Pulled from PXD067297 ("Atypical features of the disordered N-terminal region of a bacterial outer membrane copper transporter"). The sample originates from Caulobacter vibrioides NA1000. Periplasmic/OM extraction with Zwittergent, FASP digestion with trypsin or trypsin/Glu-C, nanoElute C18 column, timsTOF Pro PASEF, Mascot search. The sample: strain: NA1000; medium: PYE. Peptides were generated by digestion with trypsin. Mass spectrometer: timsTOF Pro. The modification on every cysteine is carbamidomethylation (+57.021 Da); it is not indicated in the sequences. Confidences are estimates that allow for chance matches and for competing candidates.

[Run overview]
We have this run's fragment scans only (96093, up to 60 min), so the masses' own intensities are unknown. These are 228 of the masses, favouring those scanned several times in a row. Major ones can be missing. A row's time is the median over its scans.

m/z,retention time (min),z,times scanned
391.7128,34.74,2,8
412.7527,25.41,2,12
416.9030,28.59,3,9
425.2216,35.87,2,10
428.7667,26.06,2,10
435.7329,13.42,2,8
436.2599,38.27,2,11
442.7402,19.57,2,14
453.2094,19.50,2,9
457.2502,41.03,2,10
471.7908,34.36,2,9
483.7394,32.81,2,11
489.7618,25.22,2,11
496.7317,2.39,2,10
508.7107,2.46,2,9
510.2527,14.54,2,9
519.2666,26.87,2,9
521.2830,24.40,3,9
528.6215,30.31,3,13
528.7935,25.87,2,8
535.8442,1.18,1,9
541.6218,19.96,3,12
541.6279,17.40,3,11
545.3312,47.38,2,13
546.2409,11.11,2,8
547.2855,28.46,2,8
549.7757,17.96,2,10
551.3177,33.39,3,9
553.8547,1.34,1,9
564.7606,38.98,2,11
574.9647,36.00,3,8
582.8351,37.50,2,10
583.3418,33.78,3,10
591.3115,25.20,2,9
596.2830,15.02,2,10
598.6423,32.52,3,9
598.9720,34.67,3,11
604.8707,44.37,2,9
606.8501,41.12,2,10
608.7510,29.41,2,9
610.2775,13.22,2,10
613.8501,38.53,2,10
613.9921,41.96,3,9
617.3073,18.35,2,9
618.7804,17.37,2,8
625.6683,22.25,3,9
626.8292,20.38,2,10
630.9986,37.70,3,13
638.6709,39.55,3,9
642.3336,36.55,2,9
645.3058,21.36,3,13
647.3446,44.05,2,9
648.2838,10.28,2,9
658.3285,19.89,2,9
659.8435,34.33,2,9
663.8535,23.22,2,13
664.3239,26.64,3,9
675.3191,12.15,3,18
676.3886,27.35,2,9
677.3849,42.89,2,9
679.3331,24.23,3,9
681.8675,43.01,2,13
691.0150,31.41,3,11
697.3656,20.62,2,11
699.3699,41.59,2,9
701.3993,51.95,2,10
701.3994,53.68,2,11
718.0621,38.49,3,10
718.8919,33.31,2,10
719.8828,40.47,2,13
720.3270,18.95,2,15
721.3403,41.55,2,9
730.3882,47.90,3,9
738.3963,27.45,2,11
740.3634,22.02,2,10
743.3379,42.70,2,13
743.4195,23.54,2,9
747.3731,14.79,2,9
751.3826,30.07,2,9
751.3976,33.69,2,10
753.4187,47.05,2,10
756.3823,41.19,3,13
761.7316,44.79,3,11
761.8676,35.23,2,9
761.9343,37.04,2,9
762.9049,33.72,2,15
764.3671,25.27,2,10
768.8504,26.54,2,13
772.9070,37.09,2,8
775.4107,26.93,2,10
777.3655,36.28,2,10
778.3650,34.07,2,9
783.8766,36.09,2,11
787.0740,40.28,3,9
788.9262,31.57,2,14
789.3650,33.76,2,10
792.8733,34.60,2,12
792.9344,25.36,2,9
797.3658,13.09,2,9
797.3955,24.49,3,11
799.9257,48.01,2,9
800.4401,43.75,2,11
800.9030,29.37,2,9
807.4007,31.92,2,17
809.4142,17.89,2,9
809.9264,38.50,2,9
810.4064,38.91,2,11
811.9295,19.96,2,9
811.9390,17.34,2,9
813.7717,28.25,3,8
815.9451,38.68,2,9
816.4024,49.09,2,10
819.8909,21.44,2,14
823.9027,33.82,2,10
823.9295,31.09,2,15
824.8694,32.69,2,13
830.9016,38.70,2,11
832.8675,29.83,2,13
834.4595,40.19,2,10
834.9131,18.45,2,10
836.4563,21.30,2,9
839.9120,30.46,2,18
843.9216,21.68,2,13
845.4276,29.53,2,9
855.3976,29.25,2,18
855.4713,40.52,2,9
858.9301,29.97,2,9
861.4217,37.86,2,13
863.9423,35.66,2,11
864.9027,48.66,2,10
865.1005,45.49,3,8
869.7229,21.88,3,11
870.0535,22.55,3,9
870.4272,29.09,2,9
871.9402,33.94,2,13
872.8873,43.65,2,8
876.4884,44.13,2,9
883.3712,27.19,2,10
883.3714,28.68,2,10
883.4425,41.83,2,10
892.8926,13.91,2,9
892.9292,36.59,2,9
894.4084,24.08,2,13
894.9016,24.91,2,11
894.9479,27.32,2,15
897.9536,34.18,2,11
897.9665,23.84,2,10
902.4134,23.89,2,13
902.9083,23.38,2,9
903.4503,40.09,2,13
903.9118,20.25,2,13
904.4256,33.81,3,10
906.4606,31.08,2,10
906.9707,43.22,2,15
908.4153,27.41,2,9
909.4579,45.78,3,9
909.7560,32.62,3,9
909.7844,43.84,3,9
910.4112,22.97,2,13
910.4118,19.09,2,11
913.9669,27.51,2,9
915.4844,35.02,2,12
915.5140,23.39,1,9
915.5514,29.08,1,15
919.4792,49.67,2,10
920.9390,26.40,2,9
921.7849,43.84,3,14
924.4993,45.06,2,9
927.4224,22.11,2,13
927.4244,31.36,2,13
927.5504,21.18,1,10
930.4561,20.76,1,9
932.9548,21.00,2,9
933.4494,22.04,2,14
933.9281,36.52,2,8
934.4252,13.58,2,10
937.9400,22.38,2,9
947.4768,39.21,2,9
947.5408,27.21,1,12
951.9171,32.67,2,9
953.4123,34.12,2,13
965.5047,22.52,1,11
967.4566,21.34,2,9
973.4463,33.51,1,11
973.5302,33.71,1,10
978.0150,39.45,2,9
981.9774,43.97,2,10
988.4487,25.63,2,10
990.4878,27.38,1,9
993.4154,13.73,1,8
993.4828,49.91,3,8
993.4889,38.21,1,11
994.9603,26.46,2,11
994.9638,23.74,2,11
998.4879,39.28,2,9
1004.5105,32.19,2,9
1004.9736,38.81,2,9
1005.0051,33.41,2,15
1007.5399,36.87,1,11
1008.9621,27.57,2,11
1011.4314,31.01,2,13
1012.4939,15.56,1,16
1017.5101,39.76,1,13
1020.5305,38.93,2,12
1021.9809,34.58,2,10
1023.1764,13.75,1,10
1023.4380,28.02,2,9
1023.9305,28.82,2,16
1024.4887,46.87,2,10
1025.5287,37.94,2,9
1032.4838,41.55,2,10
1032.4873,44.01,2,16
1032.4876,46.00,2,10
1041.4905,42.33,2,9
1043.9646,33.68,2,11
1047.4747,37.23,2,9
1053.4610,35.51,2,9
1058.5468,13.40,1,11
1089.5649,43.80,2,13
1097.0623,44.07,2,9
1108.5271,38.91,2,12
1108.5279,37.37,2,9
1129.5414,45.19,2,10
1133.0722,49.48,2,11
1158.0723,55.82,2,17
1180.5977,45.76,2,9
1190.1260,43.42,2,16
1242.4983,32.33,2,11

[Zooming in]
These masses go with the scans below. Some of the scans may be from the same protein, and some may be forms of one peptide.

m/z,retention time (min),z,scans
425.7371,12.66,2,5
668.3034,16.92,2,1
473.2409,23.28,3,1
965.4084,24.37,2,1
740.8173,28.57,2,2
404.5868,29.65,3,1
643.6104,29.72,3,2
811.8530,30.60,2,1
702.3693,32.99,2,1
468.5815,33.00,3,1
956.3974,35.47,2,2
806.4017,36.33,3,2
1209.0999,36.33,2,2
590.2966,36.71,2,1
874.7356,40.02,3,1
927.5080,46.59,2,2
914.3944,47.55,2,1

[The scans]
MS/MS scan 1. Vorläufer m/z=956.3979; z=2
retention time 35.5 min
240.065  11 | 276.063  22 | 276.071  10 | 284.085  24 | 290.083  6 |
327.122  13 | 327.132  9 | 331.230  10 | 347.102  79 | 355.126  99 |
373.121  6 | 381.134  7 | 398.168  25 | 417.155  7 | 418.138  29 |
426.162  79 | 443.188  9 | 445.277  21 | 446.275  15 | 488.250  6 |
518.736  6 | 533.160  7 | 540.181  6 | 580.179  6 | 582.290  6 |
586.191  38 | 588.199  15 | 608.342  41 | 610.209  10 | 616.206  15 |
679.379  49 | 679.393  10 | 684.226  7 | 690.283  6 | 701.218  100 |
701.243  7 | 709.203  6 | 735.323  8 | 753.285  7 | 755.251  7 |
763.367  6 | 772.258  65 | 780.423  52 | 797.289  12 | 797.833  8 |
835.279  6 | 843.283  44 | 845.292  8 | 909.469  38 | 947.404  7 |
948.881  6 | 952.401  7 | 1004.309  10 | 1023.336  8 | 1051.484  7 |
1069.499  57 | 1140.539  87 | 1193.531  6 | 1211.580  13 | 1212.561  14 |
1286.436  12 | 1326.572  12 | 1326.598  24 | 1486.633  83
Fragment assignments:
331.23 y3
445.28 y4
608.34 y5
679.38 y6
780.42 y7
909.47 y8
1069.50 y9
1140.54 y10
1211.58 y11
1326.60 y12
1486.63 y13
284.09 b3
355.13 b4
426.16 b5
586.19 b6
701.22 b7
772.26 b8
843.28 b9
1051.48 y9-H2O
1286.44 b13-H2O
327.13 a4
398.17 a5
947.40 precursor-H2O²⁺
276.06 internal CD
290.08 internal CE
347.10 internal ACD
418.14 internal DAAC
Suggested sequence: [Gln->pyro-Glu]-QGDAACDAACETAYNALK
Posterior probability: 99%
Protein: Proline--tRNA ligase (proS, B8GWT1)

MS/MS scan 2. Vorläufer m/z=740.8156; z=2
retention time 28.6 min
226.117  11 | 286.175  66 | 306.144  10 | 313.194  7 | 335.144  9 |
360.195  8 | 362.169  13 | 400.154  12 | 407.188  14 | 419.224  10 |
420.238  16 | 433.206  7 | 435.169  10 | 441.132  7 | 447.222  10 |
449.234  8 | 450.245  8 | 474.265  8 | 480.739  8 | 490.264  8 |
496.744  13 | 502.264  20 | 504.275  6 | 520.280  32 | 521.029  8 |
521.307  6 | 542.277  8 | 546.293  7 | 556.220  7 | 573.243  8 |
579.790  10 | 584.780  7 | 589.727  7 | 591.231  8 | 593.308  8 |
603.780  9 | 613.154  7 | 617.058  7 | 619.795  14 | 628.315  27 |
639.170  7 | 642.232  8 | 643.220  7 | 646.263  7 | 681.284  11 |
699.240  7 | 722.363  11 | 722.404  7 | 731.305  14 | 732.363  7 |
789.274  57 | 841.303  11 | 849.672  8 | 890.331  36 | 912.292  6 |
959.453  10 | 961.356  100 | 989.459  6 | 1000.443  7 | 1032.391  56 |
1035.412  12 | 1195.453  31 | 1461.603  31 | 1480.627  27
Fragment assignments:
400.15 y3
789.27 y6
890.33 y7
961.36 y8
1032.39 y9
1195.45 y10
286.18 b3
449.23 b4
520.28 b5
681.28 y12-H2O²⁺
502.26 b5-H2O
1480.63 precursor
306.14 internal YAA
Suggested sequence: TALYAATEEMHDE
Posterior probability: 99%
Protein: Proline--tRNA ligase (proS, B8GWT1)

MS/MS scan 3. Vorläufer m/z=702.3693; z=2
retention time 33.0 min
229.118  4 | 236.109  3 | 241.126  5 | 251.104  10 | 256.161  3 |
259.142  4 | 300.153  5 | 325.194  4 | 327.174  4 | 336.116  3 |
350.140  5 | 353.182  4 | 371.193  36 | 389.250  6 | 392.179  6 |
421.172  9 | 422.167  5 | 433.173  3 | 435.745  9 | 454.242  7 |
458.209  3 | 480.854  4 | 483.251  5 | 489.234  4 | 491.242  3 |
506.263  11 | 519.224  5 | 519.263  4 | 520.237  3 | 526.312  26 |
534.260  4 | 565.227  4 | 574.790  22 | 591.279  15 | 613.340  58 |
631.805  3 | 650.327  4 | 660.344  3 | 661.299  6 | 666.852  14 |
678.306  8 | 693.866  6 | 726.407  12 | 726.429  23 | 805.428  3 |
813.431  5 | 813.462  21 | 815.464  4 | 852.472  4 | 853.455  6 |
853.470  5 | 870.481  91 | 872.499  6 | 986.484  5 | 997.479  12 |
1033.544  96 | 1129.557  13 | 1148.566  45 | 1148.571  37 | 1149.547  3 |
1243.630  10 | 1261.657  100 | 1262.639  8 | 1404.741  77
Fragment assignments:
389.25 y3
526.31 y4
613.34 y5
726.43 y6
813.46 y7
870.48 y8
435.75 y8²⁺
1033.54 y9
1148.57 y10
574.79 y10²⁺
1261.66 y11
666.85 y12²⁺
371.19 b4
534.26 b5
591.28 b6
678.31 b7
259.14 y2-NH3
852.47 y8-H2O
853.46 y8-NH3
353.18 b4-H2O
997.48 b10-H2O
506.26 a5
229.12 internal LD
300.15 internal ALD
Suggested sequence: AALDYGSLSHLTR
Posterior probability: 99%
Protein: tRNA (cytidine(34)-2'-O)-methyltransferase (trmL, A0A0H3C4U6)

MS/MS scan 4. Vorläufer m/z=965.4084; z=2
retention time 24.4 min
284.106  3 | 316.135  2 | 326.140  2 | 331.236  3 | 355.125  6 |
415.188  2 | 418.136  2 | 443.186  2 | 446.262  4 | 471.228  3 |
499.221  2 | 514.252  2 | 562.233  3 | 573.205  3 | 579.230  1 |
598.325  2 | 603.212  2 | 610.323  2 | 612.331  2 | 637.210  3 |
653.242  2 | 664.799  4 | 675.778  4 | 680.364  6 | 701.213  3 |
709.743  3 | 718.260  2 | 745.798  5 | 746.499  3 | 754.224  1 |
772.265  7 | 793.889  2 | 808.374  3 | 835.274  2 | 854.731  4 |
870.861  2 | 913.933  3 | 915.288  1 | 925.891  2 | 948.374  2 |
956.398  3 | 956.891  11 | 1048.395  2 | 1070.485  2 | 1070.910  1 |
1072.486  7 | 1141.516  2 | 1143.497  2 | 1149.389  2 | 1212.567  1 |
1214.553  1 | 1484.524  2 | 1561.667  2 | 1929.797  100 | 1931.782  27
Fragment assignments:
331.24 y3
446.26 y4
680.36 y6
1070.49 y9
1141.52 y10
1212.57 y11
443.19 b5
603.21 b6
718.26 b7
1149.39 b11
1484.52 b14
355.13 b4-NH3
701.21 b7-NH3
772.27 b8-NH3
956.40 precursor-H2O²⁺
956.89 precursor-NH3²⁺
1929.80 precursor
Suggested sequence: QGDAACDAACETAYN[Deamidated]ALK
Posterior probability: 90%
Protein: Proline--tRNA ligase (proS, B8GWT1)

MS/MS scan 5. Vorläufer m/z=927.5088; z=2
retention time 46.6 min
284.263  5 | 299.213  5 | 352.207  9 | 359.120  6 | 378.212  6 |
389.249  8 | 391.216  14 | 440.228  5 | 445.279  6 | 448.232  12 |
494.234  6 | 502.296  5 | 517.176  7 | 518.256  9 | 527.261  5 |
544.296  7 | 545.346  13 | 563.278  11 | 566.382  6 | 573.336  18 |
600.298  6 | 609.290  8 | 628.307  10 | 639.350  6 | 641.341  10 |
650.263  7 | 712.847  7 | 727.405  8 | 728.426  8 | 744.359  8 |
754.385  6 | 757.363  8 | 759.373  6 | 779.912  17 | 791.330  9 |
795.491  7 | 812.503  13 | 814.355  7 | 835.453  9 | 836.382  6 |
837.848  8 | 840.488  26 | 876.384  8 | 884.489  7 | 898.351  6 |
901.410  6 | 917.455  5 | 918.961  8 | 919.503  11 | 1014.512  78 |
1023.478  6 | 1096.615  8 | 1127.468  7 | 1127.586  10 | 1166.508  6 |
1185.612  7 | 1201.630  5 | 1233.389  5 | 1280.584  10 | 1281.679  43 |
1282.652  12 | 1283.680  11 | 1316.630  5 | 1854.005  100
Fragment assignments:
448.23 y3
917.46 y8
1014.51 y9
1127.59 y10
1281.68 y12
641.34 y12²⁺
835.45 y15²⁺
445.28 b4
573.34 b5
727.41 b7
840.49 b8
545.35 a5
812.50 a8
1854.01 precursor
Suggested sequence: IALFQPGIPQNVGACIR
Posterior probability: 90%
Protein: tRNA (cytidine(34)-2'-O)-methyltransferase (trmL, A0A0H3C4U6)

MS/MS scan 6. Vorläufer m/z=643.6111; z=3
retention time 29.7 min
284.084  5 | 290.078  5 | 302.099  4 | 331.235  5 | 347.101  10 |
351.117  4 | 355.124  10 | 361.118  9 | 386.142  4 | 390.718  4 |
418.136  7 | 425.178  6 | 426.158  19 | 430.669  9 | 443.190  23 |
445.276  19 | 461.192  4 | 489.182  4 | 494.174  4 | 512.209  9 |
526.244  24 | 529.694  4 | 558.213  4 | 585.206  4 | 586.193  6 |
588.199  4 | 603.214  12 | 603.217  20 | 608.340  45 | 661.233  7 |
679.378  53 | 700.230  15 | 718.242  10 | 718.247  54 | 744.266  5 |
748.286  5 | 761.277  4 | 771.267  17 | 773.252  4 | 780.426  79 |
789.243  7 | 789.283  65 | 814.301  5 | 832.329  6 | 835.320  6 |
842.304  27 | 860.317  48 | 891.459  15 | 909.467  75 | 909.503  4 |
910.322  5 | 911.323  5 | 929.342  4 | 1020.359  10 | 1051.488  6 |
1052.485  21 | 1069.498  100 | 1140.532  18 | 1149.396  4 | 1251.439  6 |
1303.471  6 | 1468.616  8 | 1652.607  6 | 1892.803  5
Compared with scan 4, the neutral mass is about 0.99 Da lighter. Shared peaks include that scan's b5, b6, b7, b11 and y3. Shifted by that mass: scan 4's y4 to 445.28, y6 to 679.38, y9 to 1069.50, y10 to 1140.53.
Fragment assignments:
331.24 y3
445.28 y4
608.34 y5
679.38 y6
780.43 y7
390.72 y7²⁺
909.47 y8
1069.50 y9
1140.53 y10
443.19 b5
603.22 b6
718.25 b7
789.28 b8
860.32 b9
1020.36 b10
1149.40 b11
891.46 y8-H2O
1051.49 y9-H2O
1052.49 y9-NH3
526.24 y9-H2O²⁺
1468.62 y13-H2O
284.08 b3-NH3
355.12 b4-NH3
425.18 b5-H2O
426.16 b5-NH3
585.21 b6-H2O
586.19 b6-NH3
700.23 b7-H2O
771.27 b8-H2O
842.30 b9-H2O
1303.47 b13-H2O
1652.61 b16-NH3
832.33 a9
290.08 internal CE
347.10 internal ACD
361.12 internal ACE
418.14 internal DAAC
Suggested sequence: QGDAACDAACETAYNALK
Posterior probability: 99%
Protein: Proline--tRNA ligase (proS, B8GWT1)

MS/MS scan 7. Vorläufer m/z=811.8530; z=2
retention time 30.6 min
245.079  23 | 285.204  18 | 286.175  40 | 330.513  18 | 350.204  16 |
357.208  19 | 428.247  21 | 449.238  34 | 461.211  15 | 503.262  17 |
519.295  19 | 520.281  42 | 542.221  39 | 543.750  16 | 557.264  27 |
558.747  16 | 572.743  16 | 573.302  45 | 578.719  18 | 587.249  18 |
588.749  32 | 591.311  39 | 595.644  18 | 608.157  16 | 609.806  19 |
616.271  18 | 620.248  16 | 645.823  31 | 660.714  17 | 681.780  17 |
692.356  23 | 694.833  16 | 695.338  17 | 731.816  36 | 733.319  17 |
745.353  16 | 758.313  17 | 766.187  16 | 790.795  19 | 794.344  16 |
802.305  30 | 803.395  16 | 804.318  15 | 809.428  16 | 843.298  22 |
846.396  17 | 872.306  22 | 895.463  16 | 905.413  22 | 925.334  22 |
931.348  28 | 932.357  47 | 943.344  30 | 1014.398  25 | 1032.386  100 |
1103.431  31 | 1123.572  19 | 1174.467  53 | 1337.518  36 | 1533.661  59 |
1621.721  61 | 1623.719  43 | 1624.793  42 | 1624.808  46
Relative to scan 2, this peptide measures about 142.07 Da heavier. The peaks in common include that scan's b3, b4 and b5. Shifted by that mass: that scan's y3 to 542.22 (y5 here), y6 to 931.35 (y8 here), y7 to 1032.39 (y9 here), y8 to 1103.43 (y10 here), y9 to 1174.47 (y11 here).
Fragment assignments:
542.22 y5
802.31 y7
931.35 y8
1032.39 y9
1103.43 y10
1174.47 y11
1337.52 y12
286.18 b3
449.24 b4
520.28 b5
591.31 b6
692.36 b7
731.82 b13²⁺
1533.66 b14
1014.40 y9-H2O
573.30 b6-H2O
803.40 b8-H2O
758.31 b14-H2O²⁺
245.08 internal DE
Suggested sequence: TALYAATEEMHDEAA
Posterior probability: 99%
Protein: Proline--tRNA ligase (proS, B8GWT1)

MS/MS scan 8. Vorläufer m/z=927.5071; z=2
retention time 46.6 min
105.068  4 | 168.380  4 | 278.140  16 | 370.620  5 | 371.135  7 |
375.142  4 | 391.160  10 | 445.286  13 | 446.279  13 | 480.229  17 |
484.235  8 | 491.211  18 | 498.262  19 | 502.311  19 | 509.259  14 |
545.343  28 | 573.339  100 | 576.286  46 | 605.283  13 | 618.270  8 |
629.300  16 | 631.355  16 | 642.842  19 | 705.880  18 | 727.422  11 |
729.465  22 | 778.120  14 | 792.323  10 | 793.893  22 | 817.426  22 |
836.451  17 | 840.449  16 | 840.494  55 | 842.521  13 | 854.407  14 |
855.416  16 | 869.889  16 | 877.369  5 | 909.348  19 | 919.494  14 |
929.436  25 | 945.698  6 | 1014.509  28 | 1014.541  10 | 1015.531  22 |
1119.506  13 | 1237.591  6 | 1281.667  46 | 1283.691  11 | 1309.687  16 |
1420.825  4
The same precursor as scan 5 and at about the same time. Shared peaks include scan 5's b4, b5, b7, b8, y9 and y12.
Fragment assignments:
576.29 y5
1014.51 y9
1281.67 y12
445.29 b4
573.34 b5
727.42 b7
840.49 b8
545.34 a5
Suggested sequence: IALFQPGIPQNVGACIR
Posterior probability: 90%
Protein: tRNA (cytidine(34)-2'-O)-methyltransferase (trmL, A0A0H3C4U6)

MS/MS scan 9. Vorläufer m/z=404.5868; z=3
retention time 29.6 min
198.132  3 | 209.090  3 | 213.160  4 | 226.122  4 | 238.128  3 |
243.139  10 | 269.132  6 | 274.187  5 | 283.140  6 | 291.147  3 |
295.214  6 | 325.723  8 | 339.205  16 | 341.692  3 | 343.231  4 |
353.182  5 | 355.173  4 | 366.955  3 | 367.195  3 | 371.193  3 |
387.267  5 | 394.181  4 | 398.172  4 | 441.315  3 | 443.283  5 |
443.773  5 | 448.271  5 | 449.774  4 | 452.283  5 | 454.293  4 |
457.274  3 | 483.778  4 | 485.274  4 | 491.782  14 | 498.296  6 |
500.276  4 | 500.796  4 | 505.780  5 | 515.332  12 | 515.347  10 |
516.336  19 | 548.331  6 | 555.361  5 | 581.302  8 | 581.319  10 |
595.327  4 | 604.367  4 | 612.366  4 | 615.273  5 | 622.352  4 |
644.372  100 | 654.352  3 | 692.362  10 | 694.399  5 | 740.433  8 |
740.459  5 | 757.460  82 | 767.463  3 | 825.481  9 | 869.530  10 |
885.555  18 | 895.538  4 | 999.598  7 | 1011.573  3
Fragment assignments:
274.19 y2
387.27 y3
515.33 y4
644.37 y5
757.46 y6
885.56 y7
443.28 y7²⁺
999.60 y8
213.16 b2
825.48 b7
498.30 y4-NH3
740.43 y6-NH3
491.78 y8-NH3²⁺
548.33 y9-NH3²⁺
353.18 internal IEQ-H2O
371.19 internal IEQ
485.27 internal NKIE
Suggested sequence: VLNKIEQIVR
Posterior probability: 99%
Protein: Proline--tRNA ligase (proS, B8GWT1)

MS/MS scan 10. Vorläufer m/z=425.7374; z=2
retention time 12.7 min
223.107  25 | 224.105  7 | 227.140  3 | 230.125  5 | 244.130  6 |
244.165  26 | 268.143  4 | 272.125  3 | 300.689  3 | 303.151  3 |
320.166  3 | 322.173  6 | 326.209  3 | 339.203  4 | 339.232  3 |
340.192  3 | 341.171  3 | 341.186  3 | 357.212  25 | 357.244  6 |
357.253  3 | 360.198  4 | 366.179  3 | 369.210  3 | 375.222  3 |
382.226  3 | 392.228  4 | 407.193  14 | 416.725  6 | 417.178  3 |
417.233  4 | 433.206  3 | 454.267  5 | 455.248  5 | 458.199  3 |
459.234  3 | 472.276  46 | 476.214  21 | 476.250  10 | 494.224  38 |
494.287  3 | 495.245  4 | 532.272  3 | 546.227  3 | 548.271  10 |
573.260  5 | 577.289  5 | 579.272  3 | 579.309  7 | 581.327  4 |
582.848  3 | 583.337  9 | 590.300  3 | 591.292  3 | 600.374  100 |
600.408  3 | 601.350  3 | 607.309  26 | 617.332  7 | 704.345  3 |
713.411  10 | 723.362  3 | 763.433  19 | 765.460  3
Fragment assignments:
244.17 y2
357.25 y3
472.28 y4
600.37 y5
300.69 y5²⁺
763.43 y6
494.22 b4
607.31 b5
227.14 y2-NH3
454.27 y4-H2O
455.25 y4-NH3
476.21 b4-H2O
223.11 a2
579.31 a5
244.13 internal KD
357.21 internal KDL
407.19 internal YKD
Suggested sequence: SYKDLPK
Posterior probability: 99%
Protein: Proline--tRNA ligase (proS, B8GWT1)

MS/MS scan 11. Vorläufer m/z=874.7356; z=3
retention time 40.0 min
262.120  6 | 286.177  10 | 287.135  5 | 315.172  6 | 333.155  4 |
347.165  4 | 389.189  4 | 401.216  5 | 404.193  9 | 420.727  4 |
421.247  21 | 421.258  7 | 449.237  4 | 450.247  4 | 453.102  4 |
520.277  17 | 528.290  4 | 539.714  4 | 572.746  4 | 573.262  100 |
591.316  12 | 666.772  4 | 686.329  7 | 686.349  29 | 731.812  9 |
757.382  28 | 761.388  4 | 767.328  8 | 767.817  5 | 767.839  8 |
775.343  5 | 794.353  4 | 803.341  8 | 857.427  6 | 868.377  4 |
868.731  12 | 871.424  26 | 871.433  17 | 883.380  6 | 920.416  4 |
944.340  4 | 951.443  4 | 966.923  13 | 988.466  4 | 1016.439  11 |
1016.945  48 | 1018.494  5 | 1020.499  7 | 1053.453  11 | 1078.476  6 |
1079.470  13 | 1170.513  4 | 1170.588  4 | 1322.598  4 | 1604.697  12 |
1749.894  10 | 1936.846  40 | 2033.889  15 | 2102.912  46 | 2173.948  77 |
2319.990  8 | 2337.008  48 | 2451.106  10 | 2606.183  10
Against scan 7, the neutral mass is about 999.49 Da heavier. Recurring here: scan 7's b3, b4, b5, b6 and b13²⁺. Shifted by that mass: that scan's y10 to 2102.91 (y19 here), y11 to 2173.95 (y20 here), y12 to 2337.01 (y21 here).
Fragment assignments:
347.17 y3
573.26 y5
287.14 y5²⁺
686.35 y6
757.38 y7
871.42 y8
1018.49 y9
1016.44 y18²⁺
2102.91 y19
2173.95 y20
2337.01 y21
286.18 b3
449.24 b4
520.28 b5
591.32 b6
731.81 b13²⁺
767.33 b14²⁺
1604.70 b15
1936.85 b18
1078.48 y20-H2O²⁺
2319.99 y21-NH3
1016.95 b19-NH3²⁺
421.25 a4
868.73 precursor-H2O³⁺
262.12 internal FN
333.16 internal AFN
404.19 internal AAFN
Suggested sequence: TALYAATEEMHDEAAFNALPEGDR
Posterior probability: 99%
Protein: Proline--tRNA ligase (proS, B8GWT1)

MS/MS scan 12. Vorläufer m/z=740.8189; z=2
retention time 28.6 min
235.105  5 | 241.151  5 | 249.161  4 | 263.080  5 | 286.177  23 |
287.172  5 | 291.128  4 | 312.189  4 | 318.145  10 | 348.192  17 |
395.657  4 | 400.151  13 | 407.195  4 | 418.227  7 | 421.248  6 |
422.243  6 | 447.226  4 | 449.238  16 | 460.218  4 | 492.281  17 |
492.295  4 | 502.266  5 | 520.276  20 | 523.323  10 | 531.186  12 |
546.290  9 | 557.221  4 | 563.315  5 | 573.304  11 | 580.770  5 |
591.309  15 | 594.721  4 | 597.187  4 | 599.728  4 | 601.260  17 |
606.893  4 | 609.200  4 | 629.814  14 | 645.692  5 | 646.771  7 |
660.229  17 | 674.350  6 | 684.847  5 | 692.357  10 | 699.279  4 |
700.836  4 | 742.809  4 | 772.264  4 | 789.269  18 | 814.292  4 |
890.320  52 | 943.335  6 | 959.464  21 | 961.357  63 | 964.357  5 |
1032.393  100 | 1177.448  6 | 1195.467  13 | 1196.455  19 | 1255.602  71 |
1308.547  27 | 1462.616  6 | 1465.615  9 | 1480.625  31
The same precursor as scan 2 and at about the same time. Recurring here: that scan's b4, b5, y3, y6, y7, y8, y9 and y10.
Fragment assignments:
400.15 y3
531.19 y4
660.23 y5
789.27 y6
890.32 y7
961.36 y8
1032.39 y9
1195.47 y10
1308.55 y11
286.18 b3
449.24 b4
520.28 b5
591.31 b6
692.36 b7
943.34 y8-H2O
1177.45 y10-H2O
502.27 b5-H2O
573.30 b6-H2O
674.35 b7-H2O
492.28 a5
563.32 a6
1480.63 precursor
235.11 internal YA
348.19 internal ALY
407.20 internal YAAT
Suggested sequence: TALYAATEEMHDE
Posterior probability: 99%
Protein: Proline--tRNA ligase (proS, B8GWT1)

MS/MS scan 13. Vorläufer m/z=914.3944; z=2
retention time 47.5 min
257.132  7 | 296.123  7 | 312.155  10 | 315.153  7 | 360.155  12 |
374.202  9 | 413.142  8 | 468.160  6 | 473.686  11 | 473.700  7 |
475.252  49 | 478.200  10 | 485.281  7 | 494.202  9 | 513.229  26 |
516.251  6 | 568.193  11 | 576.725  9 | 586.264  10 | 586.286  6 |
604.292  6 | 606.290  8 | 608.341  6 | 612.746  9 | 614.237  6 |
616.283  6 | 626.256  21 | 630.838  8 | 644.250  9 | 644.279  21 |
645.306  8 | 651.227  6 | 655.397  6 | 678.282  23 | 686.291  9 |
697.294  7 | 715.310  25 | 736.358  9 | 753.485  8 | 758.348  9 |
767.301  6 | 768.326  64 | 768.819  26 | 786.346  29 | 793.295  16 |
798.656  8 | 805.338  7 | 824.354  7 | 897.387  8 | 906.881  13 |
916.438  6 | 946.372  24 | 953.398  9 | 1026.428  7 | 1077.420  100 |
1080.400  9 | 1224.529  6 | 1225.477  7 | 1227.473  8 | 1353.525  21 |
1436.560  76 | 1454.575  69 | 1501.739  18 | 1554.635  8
Fragment assignments:
374.20 y4
475.25 y5
604.29 y6
513.23 b5
644.28 b6
715.31 b7
786.35 b8
946.37 b9
1077.42 b10
1353.53 b12
1454.58 b13
586.29 y6-H2O
296.12 b3-H2O
626.26 b6-H2O
697.29 b7-H2O
768.33 b8-H2O
1436.56 b13-H2O
758.35 a8
568.19 internal CMFE
Suggested sequence: TPDQAMAACMFETVGQA
Posterior probability: 99%
Protein: YbjN domain-containing protein (CCNA_00527, A0A0H3C716)

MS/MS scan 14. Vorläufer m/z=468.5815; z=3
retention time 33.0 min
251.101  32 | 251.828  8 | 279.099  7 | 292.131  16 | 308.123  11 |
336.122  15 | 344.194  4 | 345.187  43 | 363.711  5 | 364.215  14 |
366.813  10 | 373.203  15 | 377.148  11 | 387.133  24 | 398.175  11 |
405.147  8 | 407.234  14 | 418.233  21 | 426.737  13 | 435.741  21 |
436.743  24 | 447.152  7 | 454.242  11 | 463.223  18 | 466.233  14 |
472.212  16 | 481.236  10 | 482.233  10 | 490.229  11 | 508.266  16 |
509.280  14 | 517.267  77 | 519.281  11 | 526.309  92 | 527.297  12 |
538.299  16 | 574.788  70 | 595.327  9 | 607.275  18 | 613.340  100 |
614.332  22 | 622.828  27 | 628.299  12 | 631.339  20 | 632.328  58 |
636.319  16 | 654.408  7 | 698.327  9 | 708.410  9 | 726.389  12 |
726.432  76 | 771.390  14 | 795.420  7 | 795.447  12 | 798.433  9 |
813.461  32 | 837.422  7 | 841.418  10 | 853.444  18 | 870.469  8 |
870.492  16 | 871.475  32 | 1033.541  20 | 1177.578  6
Same neutral mass as scan 3, at another charge and at about the same time. The peaks in common include that scan's y4, y5, y6, y7, y8, y8²⁺, y9 and y10²⁺.
Fragment assignments:
526.31 y4
613.34 y5
726.43 y6
363.71 y6²⁺
813.46 y7
407.23 y7²⁺
870.47 y8
435.74 y8²⁺
1033.54 y9
517.27 y9²⁺
574.79 y10²⁺
631.34 y11²⁺
509.28 y4-NH3
595.33 y5-H2O
708.41 y6-H2O
795.45 y7-H2O
853.44 y8-NH3
426.74 y8-H2O²⁺
508.27 y9-H2O²⁺
622.83 y11-NH3²⁺
251.10 internal DY-CO
279.10 internal DY
308.12 internal YGS
336.12 internal DYG
Suggested sequence: AALDYGSLSHLTR
Posterior probability: 99%
Protein: tRNA (cytidine(34)-2'-O)-methyltransferase (trmL, A0A0H3C4U6)

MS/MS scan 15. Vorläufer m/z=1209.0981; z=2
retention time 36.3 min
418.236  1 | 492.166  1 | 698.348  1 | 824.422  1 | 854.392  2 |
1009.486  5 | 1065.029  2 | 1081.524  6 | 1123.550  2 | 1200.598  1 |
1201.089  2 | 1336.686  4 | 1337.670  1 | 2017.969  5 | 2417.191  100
Fragment assignments:
418.24 y4
824.42 y8
2017.97 y20
1009.49 y20²⁺
854.39 b9
1081.52 b11
2417.19 precursor
Suggested sequence: ATVQGPDGQQVPVQMGSYGVGVSR
Posterior probability: 60%
Other contenders: another sequence or form (40%)
Protein: Proline--tRNA ligase (proS, B8GWT1), if the peptide is right

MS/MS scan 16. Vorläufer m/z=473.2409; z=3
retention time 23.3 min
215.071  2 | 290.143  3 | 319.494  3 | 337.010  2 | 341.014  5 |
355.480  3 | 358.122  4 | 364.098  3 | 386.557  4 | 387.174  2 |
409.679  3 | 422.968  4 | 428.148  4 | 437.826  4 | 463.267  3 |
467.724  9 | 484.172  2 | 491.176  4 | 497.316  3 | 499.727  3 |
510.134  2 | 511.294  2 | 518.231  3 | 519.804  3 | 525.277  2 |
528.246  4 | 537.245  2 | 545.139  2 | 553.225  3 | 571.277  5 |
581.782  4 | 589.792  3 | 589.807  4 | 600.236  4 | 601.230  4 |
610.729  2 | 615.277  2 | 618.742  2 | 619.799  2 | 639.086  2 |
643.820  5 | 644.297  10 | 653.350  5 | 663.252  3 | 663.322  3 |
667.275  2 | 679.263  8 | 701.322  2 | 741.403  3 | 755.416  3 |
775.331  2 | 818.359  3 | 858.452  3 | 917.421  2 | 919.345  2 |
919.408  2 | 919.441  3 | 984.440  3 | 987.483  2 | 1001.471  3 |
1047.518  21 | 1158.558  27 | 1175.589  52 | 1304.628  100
Fragment assignments:
290.14 y2
679.26 y5
467.72 y7²⁺
1047.52 y8
1175.59 y9
1304.63 y10
818.36 y6-NH3
409.68 y6-NH3²⁺
917.42 y7-NH3
1158.56 y9-NH3
643.82 y10-H2O²⁺
644.30 y10-NH3²⁺
497.32 internal QIVR
Suggested sequence: IEQIVREEMDR
Posterior probability: 98%
Protein: Proline--tRNA ligase (proS, B8GWT1)

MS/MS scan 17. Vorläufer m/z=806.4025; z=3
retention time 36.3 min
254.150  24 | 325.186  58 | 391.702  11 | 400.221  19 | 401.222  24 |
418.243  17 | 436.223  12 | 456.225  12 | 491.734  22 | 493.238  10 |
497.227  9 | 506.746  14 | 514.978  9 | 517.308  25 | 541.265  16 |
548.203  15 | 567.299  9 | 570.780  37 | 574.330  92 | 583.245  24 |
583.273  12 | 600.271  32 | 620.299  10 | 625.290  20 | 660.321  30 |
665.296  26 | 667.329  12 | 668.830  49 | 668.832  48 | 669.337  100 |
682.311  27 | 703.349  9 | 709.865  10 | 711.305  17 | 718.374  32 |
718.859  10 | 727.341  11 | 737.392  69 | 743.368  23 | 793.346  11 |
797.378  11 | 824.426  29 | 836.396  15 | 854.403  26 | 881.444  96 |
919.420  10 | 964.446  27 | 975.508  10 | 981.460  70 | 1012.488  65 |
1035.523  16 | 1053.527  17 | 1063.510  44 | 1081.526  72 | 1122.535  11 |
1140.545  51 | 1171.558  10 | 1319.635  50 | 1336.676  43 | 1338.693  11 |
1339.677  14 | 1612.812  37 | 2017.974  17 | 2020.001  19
Fragment assignments:
418.24 y4
517.31 y5
574.33 y6
737.39 y7
824.43 y8
881.44 y9
1012.49 y10
506.75 y10²⁺
1140.55 y11
570.78 y11²⁺
620.30 y12²⁺
1336.68 y13
668.83 y13²⁺
718.37 y14²⁺
2017.97 y20
400.22 b4
854.40 b9
1081.53 b11
401.22 y4-NH3
1122.54 y11-H2O
1319.64 y13-NH3
660.32 y13-NH3²⁺
709.87 y14-NH3²⁺
254.15 b3-H2O
836.40 b9-H2O
964.45 b10-H2O
1063.51 b11-H2O
1053.53 a11
325.19 internal QVP
456.23 internal PVQM
625.29 internal PDGQQV
Suggested sequence: ATVQGPDGQQVPVQMGSYGVGVSR
Posterior probability: 99%
Protein: Proline--tRNA ligase (proS, B8GWT1)

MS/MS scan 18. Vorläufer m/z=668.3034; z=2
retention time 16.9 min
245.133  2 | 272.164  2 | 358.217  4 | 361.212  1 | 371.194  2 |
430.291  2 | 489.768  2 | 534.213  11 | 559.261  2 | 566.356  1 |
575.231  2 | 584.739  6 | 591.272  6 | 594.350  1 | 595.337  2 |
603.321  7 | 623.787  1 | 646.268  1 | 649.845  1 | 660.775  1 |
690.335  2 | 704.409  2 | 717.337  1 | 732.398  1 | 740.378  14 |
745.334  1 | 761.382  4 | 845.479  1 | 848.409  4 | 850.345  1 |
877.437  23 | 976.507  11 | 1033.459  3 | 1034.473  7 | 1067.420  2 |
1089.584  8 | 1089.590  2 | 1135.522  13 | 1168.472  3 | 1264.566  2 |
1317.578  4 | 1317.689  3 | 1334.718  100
Fragment assignments:
591.27 y4
690.34 y5
761.38 y6
848.41 y7
1034.47 y9
1135.52 y10
1264.57 y11
575.23 b6
646.27 b7
745.33 b8
559.26 y10-H2O²⁺
623.79 y11-H2O²⁺
717.34 a8
Suggested sequence: AETGESAVFCHK
Posterior probability: 99%
Protein: Proline--tRNA ligase (proS, B8GWT1)

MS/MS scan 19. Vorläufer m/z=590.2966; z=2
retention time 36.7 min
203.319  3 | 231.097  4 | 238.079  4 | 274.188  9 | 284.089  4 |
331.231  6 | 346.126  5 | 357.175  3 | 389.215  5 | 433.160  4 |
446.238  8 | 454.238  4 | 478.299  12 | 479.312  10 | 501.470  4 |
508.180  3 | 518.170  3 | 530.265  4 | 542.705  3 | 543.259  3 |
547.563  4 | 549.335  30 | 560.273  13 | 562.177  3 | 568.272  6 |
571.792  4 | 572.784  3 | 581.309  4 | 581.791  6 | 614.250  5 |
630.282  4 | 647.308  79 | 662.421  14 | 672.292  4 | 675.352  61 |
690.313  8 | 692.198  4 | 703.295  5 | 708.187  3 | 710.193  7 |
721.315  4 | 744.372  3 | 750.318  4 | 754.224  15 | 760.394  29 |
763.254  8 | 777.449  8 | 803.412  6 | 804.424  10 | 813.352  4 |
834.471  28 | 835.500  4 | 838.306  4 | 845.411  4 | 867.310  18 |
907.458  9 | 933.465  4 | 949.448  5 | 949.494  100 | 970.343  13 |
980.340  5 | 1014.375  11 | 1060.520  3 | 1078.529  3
Fragment assignments:
331.23 y3
478.30 y4
549.34 y5
662.42 y6
777.45 y7
834.47 y8
949.49 y9
1078.53 y10
231.10 b2
346.13 b3
518.17 b5
1060.52 y10-H2O
581.79 precursor-NH3²⁺
357.18 internal GDLA
Suggested sequence: TEDGDLAFALK
Posterior probability: 99%
Protein: YbjN domain-containing protein (CCNA_00527, A0A0H3C716)

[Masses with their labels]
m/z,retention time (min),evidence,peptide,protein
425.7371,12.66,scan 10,SYKDLPK,proS
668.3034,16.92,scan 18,AETGESAVFCHK,proS
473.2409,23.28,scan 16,IEQIVREEMDR,proS
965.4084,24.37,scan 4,QGDAACDAACETAYN[Deamidated]ALK,proS
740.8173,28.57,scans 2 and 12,TALYAATEEMHDE,proS
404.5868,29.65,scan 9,VLNKIEQIVR,proS
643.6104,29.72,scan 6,QGDAACDAACETAYNALK,proS
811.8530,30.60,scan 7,TALYAATEEMHDEAA,proS
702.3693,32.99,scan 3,AALDYGSLSHLTR,trmL
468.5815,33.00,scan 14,AALDYGSLSHLTR,trmL
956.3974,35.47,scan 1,[Gln->pyro-Glu]-QGDAACDAACETAYNALK,proS
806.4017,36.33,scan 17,ATVQGPDGQQVPVQMGSYGVGVSR,proS
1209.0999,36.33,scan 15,ATVQGPDGQQVPVQMGSYGVGVSR (uncertain),"proS, if the peptide is right"
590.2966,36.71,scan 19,TEDGDLAFALK,YbjN domain-containing protein (A0A0H3C716)
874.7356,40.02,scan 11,TALYAATEEMHDEAAFNALPEGDR,proS
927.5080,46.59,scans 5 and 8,IALFQPGIPQNVGACIR,trmL
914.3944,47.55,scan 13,TPDQAMAACMFETVGQA,YbjN domain-containing protein (A0A0H3C716)

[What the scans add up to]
- Scans 1, 2, 4, 6, 7, 9, 10, 11, 12, 16, 17 and 18: 9 peptides of Proline--tRNA ligase (proS, B8GWT1). These scans cover residues 49-63, 124-130, 214-225, 252-275, 299-322 and 355-372 of its 443 residues. Scan 15 may belong here too.
- Scans 3, 5, 8 and 14: 2 peptides of tRNA (cytidine(34)-2'-O)-methyltransferase (trmL, A0A0H3C4U6). These scans cover residues 3-19 and 46-58 of its 154 residues.
- Scans 13 and 19: 2 peptides of YbjN domain-containing protein (CCNA_00527, A0A0H3C716). These scans cover residues 34-44 and 152-168 of its 168 residues.